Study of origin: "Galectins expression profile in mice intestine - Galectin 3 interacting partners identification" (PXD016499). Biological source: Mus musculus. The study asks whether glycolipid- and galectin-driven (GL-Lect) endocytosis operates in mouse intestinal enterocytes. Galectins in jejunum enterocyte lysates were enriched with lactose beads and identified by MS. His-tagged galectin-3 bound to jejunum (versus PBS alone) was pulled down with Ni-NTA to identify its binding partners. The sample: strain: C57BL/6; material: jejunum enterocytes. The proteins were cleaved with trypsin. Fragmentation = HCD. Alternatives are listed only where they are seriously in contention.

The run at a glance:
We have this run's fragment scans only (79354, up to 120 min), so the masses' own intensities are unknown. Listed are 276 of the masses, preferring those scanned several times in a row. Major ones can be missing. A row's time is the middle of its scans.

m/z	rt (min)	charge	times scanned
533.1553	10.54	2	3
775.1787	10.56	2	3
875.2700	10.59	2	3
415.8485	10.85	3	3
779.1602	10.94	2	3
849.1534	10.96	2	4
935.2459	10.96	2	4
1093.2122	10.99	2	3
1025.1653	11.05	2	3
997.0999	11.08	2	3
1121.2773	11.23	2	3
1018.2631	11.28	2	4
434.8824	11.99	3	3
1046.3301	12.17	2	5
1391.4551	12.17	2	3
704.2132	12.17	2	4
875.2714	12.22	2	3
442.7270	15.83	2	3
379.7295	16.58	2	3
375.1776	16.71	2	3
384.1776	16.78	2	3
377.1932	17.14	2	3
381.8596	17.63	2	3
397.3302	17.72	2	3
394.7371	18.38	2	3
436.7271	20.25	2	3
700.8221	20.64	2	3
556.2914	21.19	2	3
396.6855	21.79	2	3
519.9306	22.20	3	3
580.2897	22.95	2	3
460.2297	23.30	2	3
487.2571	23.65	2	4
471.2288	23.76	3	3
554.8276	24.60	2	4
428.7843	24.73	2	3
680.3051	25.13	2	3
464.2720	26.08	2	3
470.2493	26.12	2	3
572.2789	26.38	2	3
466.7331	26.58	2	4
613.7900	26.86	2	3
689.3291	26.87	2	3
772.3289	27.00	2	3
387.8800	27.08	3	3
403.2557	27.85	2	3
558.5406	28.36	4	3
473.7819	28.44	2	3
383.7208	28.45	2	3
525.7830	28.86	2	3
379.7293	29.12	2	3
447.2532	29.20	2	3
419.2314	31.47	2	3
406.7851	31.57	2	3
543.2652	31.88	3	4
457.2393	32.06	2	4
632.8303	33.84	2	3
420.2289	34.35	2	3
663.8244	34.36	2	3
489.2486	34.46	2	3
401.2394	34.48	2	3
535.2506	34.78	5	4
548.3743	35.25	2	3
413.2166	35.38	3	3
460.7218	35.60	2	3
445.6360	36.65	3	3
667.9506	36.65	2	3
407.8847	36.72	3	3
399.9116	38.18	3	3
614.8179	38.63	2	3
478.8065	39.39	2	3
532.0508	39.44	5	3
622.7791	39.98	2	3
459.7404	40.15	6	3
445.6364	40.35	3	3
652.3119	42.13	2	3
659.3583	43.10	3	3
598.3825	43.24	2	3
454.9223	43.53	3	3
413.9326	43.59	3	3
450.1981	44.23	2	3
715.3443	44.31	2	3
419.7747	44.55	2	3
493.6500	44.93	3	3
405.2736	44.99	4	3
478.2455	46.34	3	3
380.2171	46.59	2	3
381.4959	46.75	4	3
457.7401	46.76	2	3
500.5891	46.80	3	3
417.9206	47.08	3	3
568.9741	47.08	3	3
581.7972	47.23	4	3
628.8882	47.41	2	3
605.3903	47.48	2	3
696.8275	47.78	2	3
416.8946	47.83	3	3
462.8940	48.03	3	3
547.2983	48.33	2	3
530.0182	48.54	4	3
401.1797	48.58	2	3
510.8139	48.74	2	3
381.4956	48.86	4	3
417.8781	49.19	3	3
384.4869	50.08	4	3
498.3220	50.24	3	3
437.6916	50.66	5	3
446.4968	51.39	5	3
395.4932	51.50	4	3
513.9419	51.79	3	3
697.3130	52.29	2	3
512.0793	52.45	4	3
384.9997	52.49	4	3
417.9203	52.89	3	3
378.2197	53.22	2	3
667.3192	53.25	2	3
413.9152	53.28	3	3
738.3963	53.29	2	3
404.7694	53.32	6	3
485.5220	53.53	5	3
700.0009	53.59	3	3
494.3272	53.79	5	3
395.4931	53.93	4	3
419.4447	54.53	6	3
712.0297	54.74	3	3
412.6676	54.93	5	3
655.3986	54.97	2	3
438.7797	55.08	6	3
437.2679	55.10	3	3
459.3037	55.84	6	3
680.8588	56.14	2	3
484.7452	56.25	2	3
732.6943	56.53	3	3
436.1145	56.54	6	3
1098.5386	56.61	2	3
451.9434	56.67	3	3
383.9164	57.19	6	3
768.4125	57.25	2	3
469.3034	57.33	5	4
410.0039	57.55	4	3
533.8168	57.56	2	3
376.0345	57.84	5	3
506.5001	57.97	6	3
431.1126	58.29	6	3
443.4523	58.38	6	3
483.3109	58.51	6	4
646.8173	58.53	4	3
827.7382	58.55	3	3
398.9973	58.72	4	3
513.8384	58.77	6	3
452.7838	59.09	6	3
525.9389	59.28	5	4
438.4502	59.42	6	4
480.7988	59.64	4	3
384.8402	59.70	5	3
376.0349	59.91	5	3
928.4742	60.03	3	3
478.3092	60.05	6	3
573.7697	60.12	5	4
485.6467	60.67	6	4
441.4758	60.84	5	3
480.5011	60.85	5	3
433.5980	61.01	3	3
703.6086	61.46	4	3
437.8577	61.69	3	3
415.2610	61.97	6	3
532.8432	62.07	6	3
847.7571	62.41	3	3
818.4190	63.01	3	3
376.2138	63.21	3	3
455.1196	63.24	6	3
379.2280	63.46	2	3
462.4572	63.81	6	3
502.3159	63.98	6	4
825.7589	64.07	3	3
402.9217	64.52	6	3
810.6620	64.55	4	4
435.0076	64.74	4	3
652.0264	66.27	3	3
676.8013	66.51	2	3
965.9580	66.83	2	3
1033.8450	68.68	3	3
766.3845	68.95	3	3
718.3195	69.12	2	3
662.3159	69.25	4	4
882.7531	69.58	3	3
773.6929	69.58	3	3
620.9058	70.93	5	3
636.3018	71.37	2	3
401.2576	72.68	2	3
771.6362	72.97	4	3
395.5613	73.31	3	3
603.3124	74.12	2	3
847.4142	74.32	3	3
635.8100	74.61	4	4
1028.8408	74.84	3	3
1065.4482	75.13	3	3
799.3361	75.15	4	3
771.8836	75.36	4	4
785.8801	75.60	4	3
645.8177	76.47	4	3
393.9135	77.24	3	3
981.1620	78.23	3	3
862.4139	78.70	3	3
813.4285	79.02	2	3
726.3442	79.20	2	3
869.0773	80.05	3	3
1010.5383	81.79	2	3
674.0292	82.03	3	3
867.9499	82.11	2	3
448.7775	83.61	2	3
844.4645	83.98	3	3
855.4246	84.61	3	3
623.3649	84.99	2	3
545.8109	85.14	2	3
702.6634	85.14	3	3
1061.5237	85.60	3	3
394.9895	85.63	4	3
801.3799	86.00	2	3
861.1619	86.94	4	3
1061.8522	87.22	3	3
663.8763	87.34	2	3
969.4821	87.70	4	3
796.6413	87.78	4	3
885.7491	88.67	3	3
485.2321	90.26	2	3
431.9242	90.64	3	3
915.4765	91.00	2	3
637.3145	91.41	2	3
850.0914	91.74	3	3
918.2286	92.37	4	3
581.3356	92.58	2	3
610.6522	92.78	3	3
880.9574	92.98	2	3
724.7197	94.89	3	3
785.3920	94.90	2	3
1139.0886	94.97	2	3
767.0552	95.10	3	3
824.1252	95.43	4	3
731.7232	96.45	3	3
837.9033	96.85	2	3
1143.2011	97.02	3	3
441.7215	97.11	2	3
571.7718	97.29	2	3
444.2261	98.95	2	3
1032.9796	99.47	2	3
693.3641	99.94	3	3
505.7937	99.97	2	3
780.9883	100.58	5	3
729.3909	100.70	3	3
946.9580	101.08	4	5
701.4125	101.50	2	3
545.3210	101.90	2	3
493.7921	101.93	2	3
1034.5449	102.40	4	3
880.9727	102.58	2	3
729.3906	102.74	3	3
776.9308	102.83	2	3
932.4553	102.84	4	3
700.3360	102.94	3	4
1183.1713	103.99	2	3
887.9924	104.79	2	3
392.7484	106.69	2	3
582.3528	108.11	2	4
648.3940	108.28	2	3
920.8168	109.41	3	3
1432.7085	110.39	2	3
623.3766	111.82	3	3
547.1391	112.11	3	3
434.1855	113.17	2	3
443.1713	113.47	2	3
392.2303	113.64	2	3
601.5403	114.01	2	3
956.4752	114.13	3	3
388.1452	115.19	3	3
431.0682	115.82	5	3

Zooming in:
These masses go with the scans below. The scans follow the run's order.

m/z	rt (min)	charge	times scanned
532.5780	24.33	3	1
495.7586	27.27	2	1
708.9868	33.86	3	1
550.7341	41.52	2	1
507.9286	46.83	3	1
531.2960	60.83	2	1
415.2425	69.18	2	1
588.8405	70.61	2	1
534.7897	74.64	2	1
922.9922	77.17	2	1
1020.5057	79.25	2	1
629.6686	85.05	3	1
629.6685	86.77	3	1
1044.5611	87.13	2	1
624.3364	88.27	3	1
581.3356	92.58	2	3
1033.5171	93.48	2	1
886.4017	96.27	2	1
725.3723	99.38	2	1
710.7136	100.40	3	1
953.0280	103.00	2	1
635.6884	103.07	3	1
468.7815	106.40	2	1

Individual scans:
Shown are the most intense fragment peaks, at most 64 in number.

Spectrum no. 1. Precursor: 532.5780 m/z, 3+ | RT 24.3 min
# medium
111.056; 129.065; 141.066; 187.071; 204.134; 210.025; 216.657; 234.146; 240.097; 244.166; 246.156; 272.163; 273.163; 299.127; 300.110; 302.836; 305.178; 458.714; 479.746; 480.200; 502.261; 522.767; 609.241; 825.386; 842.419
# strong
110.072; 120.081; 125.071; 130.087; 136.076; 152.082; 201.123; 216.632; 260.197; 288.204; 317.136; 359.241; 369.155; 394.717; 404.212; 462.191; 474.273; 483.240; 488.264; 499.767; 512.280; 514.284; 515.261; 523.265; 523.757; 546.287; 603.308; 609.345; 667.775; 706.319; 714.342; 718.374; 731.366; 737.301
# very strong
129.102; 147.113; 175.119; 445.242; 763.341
Rank 1: (+42.01)-HHYEQQQEDLAR [0.75]
Matched peaks:
Imm-H 110.072
Imm-Y 136.076
a1 152.082
y1 175.119
y2 246.156
b2-H2O 299.127
b2 317.136
y3 359.241
b5^2 369.155
b3-H2O 462.191
y4 474.273
b3 480.200
y5 603.308
b4 609.241
y6-NH3 714.342
y6 731.366
b5 737.301

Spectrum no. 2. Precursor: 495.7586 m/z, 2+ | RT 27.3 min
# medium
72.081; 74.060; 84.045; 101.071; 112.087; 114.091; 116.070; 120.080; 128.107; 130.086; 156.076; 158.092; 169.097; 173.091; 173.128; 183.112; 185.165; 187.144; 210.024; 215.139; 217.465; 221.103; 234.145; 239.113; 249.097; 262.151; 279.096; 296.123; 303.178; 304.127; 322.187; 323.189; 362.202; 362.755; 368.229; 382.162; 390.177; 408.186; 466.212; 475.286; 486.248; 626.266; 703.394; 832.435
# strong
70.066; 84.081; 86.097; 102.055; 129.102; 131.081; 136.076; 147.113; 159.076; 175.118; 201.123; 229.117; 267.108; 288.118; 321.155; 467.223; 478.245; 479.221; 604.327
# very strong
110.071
Rank 1: SAEVELQSK [0.99]
Matched peaks:
Imm-V 72.081
Imm-E-H2O 84.045
Imm-K-NH3 84.081
Imm-L/I 86.097
Imm-Q 101.071
Imm-E 102.055
y1-H2O 129.102
y1-NH3 130.086
a2 131.081
y1 147.113
b2 159.076
y2 234.145
b3 288.118
y3 362.202
y4 475.286
y5 604.327
y6 703.394
y7 832.435

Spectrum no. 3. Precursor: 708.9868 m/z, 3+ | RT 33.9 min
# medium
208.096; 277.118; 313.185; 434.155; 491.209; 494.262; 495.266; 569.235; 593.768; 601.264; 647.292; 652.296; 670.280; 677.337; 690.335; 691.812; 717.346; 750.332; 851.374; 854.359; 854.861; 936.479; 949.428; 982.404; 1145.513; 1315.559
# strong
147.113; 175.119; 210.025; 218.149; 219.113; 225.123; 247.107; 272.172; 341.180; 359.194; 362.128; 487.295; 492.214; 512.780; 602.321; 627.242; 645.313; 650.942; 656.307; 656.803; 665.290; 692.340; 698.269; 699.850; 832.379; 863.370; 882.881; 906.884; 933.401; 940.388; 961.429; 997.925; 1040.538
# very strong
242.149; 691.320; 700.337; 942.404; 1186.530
Rank 1: LQASSEGHEPQEDDDLAQR [0.99]
Matched peaks:
y1 175.119
b2-NH3 225.123
b2 242.149
b3 313.185
y4 487.295
y10^2 593.768
y5 602.321
b12^2 647.292
y6-NH3 700.337
y6 717.346
y7 832.379
y15-H2O^2 854.359
y15-NH3^2 854.861
y15^2 863.370
y16^2 906.884
y17-H2O^2 933.401
y17^2 942.404
y8 961.429
y18-NH3^2 997.925
y10 1186.530
y11 1315.559

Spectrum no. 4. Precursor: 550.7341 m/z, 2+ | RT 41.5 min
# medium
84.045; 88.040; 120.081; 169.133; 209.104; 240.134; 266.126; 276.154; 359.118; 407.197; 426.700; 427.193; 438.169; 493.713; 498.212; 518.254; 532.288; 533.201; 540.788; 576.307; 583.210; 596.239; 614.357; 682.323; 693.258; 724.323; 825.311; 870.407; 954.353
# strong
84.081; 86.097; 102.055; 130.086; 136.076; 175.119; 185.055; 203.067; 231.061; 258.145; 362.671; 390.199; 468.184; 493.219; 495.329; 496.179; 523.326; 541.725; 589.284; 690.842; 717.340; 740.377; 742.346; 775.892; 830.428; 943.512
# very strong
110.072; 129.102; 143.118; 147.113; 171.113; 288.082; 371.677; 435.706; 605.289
Rank 1: DDGAHSQNEK [0.99]
Matched peaks:
Imm-E-H2O 84.045
Imm-K-NH3 84.081
a1 88.040
Imm-E 102.055
Imm-H 110.072
y1-H2O 129.102
y1-NH3 130.086
y1 147.113
a2 203.067
int AH 209.104
b2 231.061
y2-H2O 258.145
int GAH 266.126
y2 276.154
b3 288.082
b4 359.118
y6-H2O^2 362.671
y6^2 371.677
y3 390.199
y7^2 407.197
y8-H2O^2 426.700
y8-NH3^2 427.193
y8^2 435.706
a5 468.184
y9^2 493.219
b5 496.179
y4 518.254
prec-H2O^2 541.725
b6 583.210
y5 605.289
b7-H2O 693.258
y6 742.346
b8 825.311
y8 870.407
b9 954.353

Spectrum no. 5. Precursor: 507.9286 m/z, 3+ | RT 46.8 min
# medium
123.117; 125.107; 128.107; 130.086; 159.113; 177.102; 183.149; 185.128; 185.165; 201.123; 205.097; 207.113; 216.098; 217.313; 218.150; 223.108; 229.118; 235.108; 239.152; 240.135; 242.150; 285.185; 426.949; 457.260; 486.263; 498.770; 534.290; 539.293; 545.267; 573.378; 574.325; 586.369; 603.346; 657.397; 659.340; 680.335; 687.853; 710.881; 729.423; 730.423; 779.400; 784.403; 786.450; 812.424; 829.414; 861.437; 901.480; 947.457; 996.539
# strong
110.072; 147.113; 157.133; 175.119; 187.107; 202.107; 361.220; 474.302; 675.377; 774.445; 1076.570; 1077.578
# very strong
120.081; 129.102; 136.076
Rank 1: FGSYAALHENTLAK [0.99]
Matched peaks:
Imm-H 110.072
Imm-F 120.081
y1-H2O 129.102
y1-NH3 130.086
Imm-Y 136.076
y1 147.113
a2 177.102
y2-NH3 201.123
b2 205.097
y2 218.150
y9^2 498.770
y10^2 534.290
y12^2 659.340
y6 675.377
y13^2 687.853
y7 812.424
b8-H2O 829.414
y9 996.539

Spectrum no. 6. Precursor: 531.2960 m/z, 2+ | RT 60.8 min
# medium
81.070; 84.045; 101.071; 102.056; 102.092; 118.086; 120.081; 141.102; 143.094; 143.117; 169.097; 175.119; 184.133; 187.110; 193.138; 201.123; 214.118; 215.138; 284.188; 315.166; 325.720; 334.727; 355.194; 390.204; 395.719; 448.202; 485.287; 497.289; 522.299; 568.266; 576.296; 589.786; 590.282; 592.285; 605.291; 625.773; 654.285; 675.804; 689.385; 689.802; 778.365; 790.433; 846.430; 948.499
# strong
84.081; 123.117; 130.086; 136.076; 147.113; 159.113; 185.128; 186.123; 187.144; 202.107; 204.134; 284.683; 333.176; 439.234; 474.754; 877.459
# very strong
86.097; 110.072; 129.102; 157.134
Rank 1: LASTLKDEGK [0.99]
Matched peaks:
Imm-E-H2O 84.045
Imm-K-NH3 84.081
Imm-L/I 86.097
Imm-E 102.056
y1-H2O 129.102
y1-NH3 130.086
y1 147.113
a2 157.134
b2 185.128
y2-H2O 186.123
y2-NH3 187.110
int TL-CO 187.144
y2 204.134
int TL 215.138
y3-H2O 315.166
y3 333.176
b4-H2O 355.194
y7^2 395.719
y8^2 439.234
y4 448.202
y9^2 474.754
y5 576.296
y6 689.385
y7 790.433
y8 877.459
y9 948.499

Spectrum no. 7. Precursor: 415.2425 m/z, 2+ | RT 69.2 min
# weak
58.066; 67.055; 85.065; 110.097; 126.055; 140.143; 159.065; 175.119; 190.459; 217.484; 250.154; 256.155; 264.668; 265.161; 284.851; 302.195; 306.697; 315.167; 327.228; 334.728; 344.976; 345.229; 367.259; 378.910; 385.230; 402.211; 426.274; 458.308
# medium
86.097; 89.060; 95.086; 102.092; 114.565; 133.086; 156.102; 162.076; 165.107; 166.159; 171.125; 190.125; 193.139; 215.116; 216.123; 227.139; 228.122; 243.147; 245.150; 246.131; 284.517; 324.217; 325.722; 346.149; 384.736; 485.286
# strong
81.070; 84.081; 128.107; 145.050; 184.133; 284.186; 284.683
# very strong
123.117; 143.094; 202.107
Rank 1: (+42.01)-LTDIGIR [0.85]
Matched peaks:
Imm-L/I 86.097
a1 128.107
b1 156.102
y1 175.119
y3 345.229
y4 458.308

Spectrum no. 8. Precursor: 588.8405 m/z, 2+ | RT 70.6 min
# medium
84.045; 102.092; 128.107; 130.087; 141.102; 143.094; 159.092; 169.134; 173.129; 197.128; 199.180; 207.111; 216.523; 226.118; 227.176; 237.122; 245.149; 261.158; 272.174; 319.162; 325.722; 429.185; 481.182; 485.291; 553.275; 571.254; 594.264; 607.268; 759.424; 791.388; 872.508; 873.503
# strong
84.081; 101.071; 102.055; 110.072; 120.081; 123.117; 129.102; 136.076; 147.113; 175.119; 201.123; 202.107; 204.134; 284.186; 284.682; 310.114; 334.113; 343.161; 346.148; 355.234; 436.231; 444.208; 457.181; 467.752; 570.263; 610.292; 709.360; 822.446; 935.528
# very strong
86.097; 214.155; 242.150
Rank 1: (+57.02)-ALILVGGYGTR [0.70]
Matched peaks:
Imm-L/I 86.097
a1 101.071
Imm-Y 136.076
y1 175.119
int LI-CO 199.180
a2 214.155
int LI 227.176
b2 242.150
b3 355.234
y5 553.275
y6 610.292
y7 709.360
y8 822.446
y9 935.528

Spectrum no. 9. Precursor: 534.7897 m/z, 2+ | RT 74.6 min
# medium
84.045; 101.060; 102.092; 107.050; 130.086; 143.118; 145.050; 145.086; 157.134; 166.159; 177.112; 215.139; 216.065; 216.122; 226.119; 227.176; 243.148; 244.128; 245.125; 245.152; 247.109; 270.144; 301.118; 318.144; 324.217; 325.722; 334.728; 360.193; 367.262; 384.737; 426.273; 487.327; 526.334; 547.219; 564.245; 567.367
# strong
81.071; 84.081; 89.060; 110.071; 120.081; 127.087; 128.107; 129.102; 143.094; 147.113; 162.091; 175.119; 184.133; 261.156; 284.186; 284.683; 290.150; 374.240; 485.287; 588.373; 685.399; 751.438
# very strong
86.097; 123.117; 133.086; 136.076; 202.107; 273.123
Rank 1: (+26.02)-QYYTLLNK [0.80]
Matched peaks:
Imm-Q-NH3 84.045
Imm-K-NH3 84.081
Imm-L/I 86.097
a1 127.087
y1-H2O 129.102
y1-NH3 130.086
Imm-Y 136.076
y1 147.113
y2-H2O 243.148
y2-NH3 244.128
y2 261.156
a2 290.150
b2-NH3 301.118
b2 318.144
y3 374.240
y4 487.327
b4-H2O 564.245
y5 588.373
y6 751.438

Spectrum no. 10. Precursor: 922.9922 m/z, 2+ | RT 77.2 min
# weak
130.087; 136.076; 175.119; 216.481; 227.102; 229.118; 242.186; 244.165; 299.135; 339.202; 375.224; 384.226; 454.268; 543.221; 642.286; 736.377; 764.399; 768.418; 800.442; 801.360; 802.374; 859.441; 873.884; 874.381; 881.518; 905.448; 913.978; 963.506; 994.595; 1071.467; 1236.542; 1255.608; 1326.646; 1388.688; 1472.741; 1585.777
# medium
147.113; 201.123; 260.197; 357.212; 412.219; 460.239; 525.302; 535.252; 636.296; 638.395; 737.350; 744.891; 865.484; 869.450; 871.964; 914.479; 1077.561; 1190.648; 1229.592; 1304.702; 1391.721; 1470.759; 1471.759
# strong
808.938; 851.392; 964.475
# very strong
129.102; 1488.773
Rank 1: DLKPSNLLLNTTC(+57.02)DLK [0.50]; else DLKPSNLLINTTC(+57.02)DLK [0.50]
The sequence fits with Ile and with Leu.
Matched peaks (first sequence):
y1-H2O 129.102
y1-NH3 130.087
y1 147.113
a2 201.123
b2 229.118
y2-H2O 242.186
y2 260.197
int PSN 299.135
b3-H2O 339.202
b3 357.212
y3 375.224
int PSNL 412.219
b4 454.268
int PSNLL 525.302
y4 535.252
y5 636.296
y13-NH3^2 736.377
y6 737.350
y13^2 744.891
b7 768.418
y14^2 808.938
y7 851.392
y15^2 865.484
b8 881.518
prec-H2O^2 913.978
prec-NH3^2 914.479
y8 964.475
b9 994.595
y9 1077.561
y10 1190.648
y11 1304.702
y12 1391.721
b13 1470.759
y13-NH3 1471.759
y13 1488.773
b14 1585.777

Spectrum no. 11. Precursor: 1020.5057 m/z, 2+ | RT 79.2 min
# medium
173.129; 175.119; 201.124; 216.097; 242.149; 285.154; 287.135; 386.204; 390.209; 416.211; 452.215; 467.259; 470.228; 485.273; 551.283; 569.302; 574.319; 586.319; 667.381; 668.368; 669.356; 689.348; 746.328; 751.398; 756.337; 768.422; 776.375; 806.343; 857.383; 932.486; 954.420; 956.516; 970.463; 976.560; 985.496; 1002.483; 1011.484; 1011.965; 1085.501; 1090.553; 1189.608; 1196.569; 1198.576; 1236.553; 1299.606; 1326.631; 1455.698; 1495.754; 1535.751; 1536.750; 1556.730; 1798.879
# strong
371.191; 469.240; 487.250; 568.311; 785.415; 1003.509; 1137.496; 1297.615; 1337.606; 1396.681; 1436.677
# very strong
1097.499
Rank 1: IQEITEQLDITTSEYEK [0.99]
Matched peaks:
b2 242.149
b3 371.191
y6 756.337
y7 857.383
y8 970.463
prec-H2O^2 1011.484
y9 1085.501
y10 1198.576
y11 1326.631
y12 1455.698
y13 1556.730
y15 1798.879

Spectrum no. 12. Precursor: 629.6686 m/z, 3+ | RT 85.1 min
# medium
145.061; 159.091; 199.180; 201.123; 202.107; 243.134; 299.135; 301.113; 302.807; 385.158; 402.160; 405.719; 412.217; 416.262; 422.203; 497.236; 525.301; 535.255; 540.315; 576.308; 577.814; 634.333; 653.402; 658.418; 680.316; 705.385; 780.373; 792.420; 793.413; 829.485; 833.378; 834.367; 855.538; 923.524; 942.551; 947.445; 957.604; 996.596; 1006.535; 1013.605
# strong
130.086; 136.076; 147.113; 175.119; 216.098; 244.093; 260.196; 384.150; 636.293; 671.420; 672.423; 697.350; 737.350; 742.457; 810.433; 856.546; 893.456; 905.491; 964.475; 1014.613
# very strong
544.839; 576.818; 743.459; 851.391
Rank 1: (+42.01)-DLKPSNLLLNTTC(+57.02)DLK [0.85]
Matched peaks:
y1-NH3 130.086
y1 147.113
a2 243.134
y2 260.196
int PSN 299.135
b7^2 405.719
int PSNL 412.217
int PSNLL 525.301
y4 535.255
b6 697.350
y6 737.350
b7-H2O 792.420
b7-NH3 793.413
b7 810.433
y7-H2O 833.378
y7-NH3 834.367
y7 851.391
b8 923.524
y8-NH3 947.445
y8 964.475

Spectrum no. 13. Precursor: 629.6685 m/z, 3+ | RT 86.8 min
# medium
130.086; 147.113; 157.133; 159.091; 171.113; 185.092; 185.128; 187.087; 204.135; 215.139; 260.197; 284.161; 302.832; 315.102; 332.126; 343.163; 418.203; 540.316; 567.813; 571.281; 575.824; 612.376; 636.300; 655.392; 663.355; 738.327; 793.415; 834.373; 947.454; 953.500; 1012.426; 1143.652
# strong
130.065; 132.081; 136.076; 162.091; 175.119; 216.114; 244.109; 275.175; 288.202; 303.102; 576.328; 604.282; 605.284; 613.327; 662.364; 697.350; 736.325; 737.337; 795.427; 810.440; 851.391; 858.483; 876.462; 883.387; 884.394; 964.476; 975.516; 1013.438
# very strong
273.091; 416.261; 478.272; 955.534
Rank 1: (+42.01)-DLKPSNLLINTTC(+57.02)DLK [0.60]; else (+42.01)-DLKPSNLLLNTTC(+57.02)DLK [0.10]
The sequence fits with Ile and with Leu.
Matched peaks (first sequence):
y1-NH3 130.086
y1 147.113
y2 260.197
b10^2 575.824
y5 636.300
b6 697.350
b7 810.440
y7-NH3 834.373
y7 851.391
y8-NH3 947.454
y8 964.476

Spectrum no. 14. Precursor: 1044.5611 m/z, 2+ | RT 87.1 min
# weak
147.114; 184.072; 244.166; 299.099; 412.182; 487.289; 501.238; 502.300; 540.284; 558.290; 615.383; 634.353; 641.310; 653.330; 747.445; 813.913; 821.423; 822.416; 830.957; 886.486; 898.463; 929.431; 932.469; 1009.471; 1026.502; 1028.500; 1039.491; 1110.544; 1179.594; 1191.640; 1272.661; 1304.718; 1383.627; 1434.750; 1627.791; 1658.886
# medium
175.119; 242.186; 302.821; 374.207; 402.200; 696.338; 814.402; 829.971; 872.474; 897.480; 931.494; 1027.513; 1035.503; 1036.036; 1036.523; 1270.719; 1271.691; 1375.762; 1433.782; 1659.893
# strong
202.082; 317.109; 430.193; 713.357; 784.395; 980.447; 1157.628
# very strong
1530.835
Rank 1: NSDLKPYIIFIAPPSQER [0.99]
Matched peaks:
y1 175.119
b2-H2O 184.072
b2 202.082
int LK 242.186
b3-H2O 299.099
b3 317.109
int PYI 374.207
a4 402.200
b4-H2O 412.182
b4 430.193
int PYII 487.289
y4-H2O 501.238
int LKPY 502.300
b5-H2O 540.284
b5 558.290
y6-NH3 696.338
y6 713.357
int PYIIFI 747.445
y7 784.395
y14^2 829.971
y8 897.480
b8 931.494
y9-NH3 1027.513
prec-NH3^2 1036.036
y10 1157.628
b10 1191.640
y11 1270.719
b11 1304.718
b12 1375.762
y12 1433.782
y13 1530.835

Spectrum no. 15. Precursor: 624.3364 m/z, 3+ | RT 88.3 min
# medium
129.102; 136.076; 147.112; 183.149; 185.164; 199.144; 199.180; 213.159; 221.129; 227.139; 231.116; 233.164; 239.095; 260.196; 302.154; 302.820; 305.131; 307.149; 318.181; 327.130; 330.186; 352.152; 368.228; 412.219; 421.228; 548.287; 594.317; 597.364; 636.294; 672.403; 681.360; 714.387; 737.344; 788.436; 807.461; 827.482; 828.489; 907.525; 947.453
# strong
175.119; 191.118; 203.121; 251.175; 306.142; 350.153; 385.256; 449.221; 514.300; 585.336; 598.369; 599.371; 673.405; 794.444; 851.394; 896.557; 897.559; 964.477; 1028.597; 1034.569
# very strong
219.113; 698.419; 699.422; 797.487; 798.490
Rank 1: (+26.02)-DLKPSNLLINTTC(+57.02)DLK [0.30]; else (+26.02)-DLKPSNLLLNTTC(+57.02)DLK [0.05]
The sequence fits with Ile and with Leu.
Matched peaks (first sequence):
y1-H2O 129.102
y1 147.112
a2 227.139
y2 260.196
y5 636.294
b6 681.360
y6 737.344
b7 794.444
y7 851.394
b8 907.525
y8-NH3 947.453
y8 964.477

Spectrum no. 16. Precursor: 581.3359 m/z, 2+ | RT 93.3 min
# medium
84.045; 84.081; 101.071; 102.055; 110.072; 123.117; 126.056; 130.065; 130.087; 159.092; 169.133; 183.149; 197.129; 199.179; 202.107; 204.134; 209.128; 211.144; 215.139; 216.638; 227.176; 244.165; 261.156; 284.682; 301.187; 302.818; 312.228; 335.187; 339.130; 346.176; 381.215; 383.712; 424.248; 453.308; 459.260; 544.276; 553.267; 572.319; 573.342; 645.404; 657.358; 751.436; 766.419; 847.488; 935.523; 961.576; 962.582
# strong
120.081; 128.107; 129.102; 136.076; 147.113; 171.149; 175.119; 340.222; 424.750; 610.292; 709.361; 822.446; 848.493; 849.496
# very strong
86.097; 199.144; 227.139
Rank 1: (+42.01)-ALILVGGYGTR [0.80]
Matched peaks:
Imm-L/I 86.097
Imm-Y 136.076
y1 175.119
a2 199.144
int LI-CO 199.179
b2-H2O 209.128
b2 227.139
int LI 227.176
a3 312.228
b3 340.222
y7-H2O^2 346.176
b4 453.308
y9-H2O^2 459.260
y5 553.267
y6 610.292
y7 709.361
y8 822.446
y9 935.523

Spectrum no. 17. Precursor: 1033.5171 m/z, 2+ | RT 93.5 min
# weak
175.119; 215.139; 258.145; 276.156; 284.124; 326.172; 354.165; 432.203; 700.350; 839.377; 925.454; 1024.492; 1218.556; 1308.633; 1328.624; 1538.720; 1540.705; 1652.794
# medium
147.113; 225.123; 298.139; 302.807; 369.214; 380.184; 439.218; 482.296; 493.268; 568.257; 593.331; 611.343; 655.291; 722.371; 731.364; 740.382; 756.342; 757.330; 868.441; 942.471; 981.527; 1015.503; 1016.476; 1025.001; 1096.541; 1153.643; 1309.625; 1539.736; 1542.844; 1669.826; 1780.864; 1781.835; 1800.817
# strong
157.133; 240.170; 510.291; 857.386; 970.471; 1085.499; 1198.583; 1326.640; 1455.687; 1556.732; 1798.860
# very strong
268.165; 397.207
Compared with scan 11, the neutral mass is about 26.02 Da heavier. The peaks in common include that scan's y7, y8, y9, y10, y11, y12, y13 and y15. Moved by the same mass: scan 11's b2 to 268.165, b3 to 397.207.
Rank 1: (+26.02)-IQEITEQLDITTSEYEK [0.60]
Matched peaks:
y1 147.113
int IT 215.139
a2 240.170
y2-H2O 258.145
b2 268.165
y2 276.156
a3 369.214
b3-NH3 380.184
b3 397.207
y3 439.218
a4 482.296
b4-NH3 493.268
b4 510.291
y4 568.257
b5-H2O 593.331
b5 611.343
y5 655.291
b6-H2O 722.371
b6 740.382
y6 756.342
y7-H2O 839.377
y7 857.386
b7 868.441
y8 970.471
b8 981.527
prec-NH3^2 1025.001
y9 1085.499
b9 1096.541
y10 1198.583
y11-H2O 1308.633
y11-NH3 1309.625
y11 1326.640
y12 1455.687
y13-H2O 1538.720
y13-H2O+i 1539.736
y13 1556.732
y14-NH3 1652.794
y14 1669.826
y15-H2O 1780.864
y15-NH3 1781.835
y15 1798.860

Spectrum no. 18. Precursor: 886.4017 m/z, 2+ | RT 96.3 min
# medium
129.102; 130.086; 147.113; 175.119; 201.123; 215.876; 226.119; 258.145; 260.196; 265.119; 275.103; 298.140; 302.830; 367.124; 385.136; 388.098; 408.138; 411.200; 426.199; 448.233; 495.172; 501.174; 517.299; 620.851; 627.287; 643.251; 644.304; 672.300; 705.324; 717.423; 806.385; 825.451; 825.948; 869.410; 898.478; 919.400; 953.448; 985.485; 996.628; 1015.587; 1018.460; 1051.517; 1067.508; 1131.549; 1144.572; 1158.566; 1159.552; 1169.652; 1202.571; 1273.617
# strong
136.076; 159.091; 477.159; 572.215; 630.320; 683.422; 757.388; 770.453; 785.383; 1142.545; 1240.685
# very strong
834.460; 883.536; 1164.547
Rank 1: (+42.01)-SYDSLPNFTAADC(+57.02)LR [0.90]
Matched peaks:
Imm-Y 136.076
y1 175.119
a2 265.119
b2-H2O 275.103
b3 408.138
y3 448.233
b4-H2O 477.159
b4 495.172
y11-H2O^2 630.320
y6 705.324
y7 806.385
y8 953.448
y9 1067.508
y10 1164.547

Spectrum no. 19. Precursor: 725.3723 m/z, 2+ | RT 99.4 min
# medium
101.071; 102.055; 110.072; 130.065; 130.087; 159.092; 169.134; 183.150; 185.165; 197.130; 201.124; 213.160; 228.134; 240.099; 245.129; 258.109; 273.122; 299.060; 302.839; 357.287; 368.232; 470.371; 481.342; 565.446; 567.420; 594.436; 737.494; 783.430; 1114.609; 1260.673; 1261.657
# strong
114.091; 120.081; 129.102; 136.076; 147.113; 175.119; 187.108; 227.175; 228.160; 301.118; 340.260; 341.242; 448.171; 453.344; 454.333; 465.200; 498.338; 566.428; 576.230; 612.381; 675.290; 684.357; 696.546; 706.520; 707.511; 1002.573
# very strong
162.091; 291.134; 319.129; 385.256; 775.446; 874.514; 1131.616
Rank 1: (+42.01)-FEEQVYNIPIR [0.85]
Matched peaks:
Imm-Q 101.071
Imm-E 102.055
Imm-F 120.081
Imm-Y 136.076
a1 162.091
y1 175.119
int QV 228.134
int EQ-H2O 240.099
int EQ 258.109
a2 291.134
b2-H2O 301.118
b2 319.129
y3-NH3 368.232
y3 385.256
b3 448.171
y4 498.338
b4 576.230
y5 612.381
y6 775.446
y7 874.514
y8 1002.573
y9 1131.616

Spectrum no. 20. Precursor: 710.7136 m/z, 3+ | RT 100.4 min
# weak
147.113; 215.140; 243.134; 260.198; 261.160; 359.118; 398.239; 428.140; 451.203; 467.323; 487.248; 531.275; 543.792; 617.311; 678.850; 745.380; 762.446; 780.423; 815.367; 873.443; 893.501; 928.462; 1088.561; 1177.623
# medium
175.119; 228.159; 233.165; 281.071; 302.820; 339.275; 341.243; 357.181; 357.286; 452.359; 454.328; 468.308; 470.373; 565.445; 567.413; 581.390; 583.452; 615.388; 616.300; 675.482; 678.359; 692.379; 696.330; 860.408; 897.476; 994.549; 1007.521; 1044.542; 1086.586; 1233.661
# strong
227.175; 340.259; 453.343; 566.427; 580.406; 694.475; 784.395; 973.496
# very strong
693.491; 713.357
Compared with scan 14, the neutral mass is about 42.01 Da heavier. Shared peaks include scan 14's y1, y6, y7 and y8. Moved by the same mass: scan 14's b3 to 359.118, b8 to 973.496, b10 to 1233.661.
Rank 1: (+42.01)-NSDLKPYIIFIAPPSQER [0.80]
Matched peaks:
y1 175.119
y6^2 357.181
b3 359.118
b8^2 487.248
b9^2 543.792
y5 616.300
y6-NH3 696.330
y6 713.357
y7 784.395
b7 860.408
y8 897.476
b8 973.496
y9 1044.542
b9 1086.586
b10 1233.661

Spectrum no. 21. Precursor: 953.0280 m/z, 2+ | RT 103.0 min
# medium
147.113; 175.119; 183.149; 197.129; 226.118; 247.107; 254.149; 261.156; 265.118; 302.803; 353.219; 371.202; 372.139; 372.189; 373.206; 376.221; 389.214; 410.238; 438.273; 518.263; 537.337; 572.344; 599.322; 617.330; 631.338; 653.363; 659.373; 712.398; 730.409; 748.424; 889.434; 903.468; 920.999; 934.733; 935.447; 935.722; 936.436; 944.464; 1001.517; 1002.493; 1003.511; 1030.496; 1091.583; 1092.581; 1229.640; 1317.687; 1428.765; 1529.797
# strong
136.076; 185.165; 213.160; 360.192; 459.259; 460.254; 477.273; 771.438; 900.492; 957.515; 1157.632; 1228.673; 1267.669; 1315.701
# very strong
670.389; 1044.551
Rank 1: VIYTLSALSWTPIAQNK [0.99]
Matched peaks:
Imm-Y 136.076
y1 147.113
a2 185.165
b2 213.160
int YT-H2O 247.107
y2 261.156
int YT 265.118
y3-H2O 371.202
y3-NH3 372.189
int TLSA 373.206
b3 376.221
y3 389.214
int PIAQ 410.238
b4-H2O 459.259
y4 460.254
b4 477.273
b5-H2O 572.344
y6-NH3 653.363
b6-H2O 659.373
y6 670.389
b7-H2O 730.409
b7 748.424
y7 771.438
y8 957.515
y9 1044.551
y10 1157.632
y11 1228.673
y12 1315.701

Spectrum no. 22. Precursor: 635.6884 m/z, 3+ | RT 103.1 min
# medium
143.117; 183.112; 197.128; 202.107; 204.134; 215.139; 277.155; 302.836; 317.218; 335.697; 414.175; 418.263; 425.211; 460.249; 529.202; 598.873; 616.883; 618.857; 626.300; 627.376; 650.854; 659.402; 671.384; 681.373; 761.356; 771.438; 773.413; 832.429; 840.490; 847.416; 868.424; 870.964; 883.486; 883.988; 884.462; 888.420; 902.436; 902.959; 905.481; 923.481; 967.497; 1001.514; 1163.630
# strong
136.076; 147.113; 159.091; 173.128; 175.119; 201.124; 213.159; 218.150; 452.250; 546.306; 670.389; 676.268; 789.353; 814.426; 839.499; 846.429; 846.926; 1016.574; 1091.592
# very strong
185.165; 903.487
Same neutral mass as scan 21, in a different charge state and at about the same time. Shared peaks include that scan's b2, y1, y4, y6 and y7.
Rank 1: VIYTLSALSWTPIAQNK [0.90]
Matched peaks:
Imm-Y 136.076
y1 147.113
Imm-W 159.091
a2 185.165
b2 213.159
y6^2 335.697
y4 460.249
y6 670.389
y7 771.438
y16^2 903.487
Likely co-fragmented peptide: VLDFEHFLPM(+15.99)LQTVAK, 3+, precursor 635.34. Ions: y2 218.150, y3 317.218, y4 418.263, b7 888.420, b8 1001.514, y9 1016.574

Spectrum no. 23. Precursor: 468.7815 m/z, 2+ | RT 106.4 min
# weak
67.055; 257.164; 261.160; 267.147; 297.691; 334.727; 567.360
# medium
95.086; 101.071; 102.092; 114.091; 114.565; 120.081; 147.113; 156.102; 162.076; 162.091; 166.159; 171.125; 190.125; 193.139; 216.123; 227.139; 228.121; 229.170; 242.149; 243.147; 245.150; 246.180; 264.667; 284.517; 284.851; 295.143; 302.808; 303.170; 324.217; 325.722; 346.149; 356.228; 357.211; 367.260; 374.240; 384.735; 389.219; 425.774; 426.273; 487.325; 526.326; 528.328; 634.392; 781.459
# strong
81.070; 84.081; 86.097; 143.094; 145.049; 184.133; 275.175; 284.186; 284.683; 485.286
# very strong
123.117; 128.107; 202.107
Rank 1: (+42.01)-LFFLQVK [0.75]
Matched peaks:
Imm-K-NH3 84.081
Imm-L/I 86.097
Imm-Q 101.071
Imm-F 120.081
a1 128.107
y1 147.113
b1 156.102
y2 246.180
a2 275.175
b2 303.170
y3-H2O 356.228
y3-NH3 357.211
y3 374.240
int FLQ 389.219
y4 487.325
y5 634.392
y6 781.459

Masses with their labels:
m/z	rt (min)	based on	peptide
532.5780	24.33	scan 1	(+42.01)-HHYEQQQEDLAR (uncertain)
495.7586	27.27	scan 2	SAEVELQSK
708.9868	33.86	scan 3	LQASSEGHEPQEDDDLAQR
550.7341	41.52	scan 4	DDGAHSQNEK
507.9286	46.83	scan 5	FGSYAALHENTLAK
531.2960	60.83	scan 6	LASTLKDEGK
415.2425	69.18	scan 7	(+42.01)-LTDIGIR
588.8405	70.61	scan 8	(+57.02)-ALILVGGYGTR (uncertain)
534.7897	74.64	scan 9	(+26.02)-QYYTLLNK (uncertain)
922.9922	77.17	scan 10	DLKPSNLLLNTTC(+57.02)DLK (I or L uncertain)
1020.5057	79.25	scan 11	IQEITEQLDITTSEYEK
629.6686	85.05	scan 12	(+42.01)-DLKPSNLLLNTTC(+57.02)DLK
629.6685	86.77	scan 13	(+42.01)-DLKPSNLLINTTC(+57.02)DLK (uncertain)
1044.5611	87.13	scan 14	NSDLKPYIIFIAPPSQER
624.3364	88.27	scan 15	(+26.02)-DLKPSNLLINTTC(+57.02)DLK (only a guess)
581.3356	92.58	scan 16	(+42.01)-ALILVGGYGTR (uncertain)
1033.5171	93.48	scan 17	(+26.02)-IQEITEQLDITTSEYEK (uncertain)
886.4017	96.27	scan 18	(+42.01)-SYDSLPNFTAADC(+57.02)LR
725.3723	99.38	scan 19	(+42.01)-FEEQVYNIPIR
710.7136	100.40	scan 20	(+42.01)-NSDLKPYIIFIAPPSQER (uncertain)
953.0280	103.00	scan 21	VIYTLSALSWTPIAQNK
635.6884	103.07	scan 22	VIYTLSALSWTPIAQNK
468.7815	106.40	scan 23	(+42.01)-LFFLQVK (uncertain)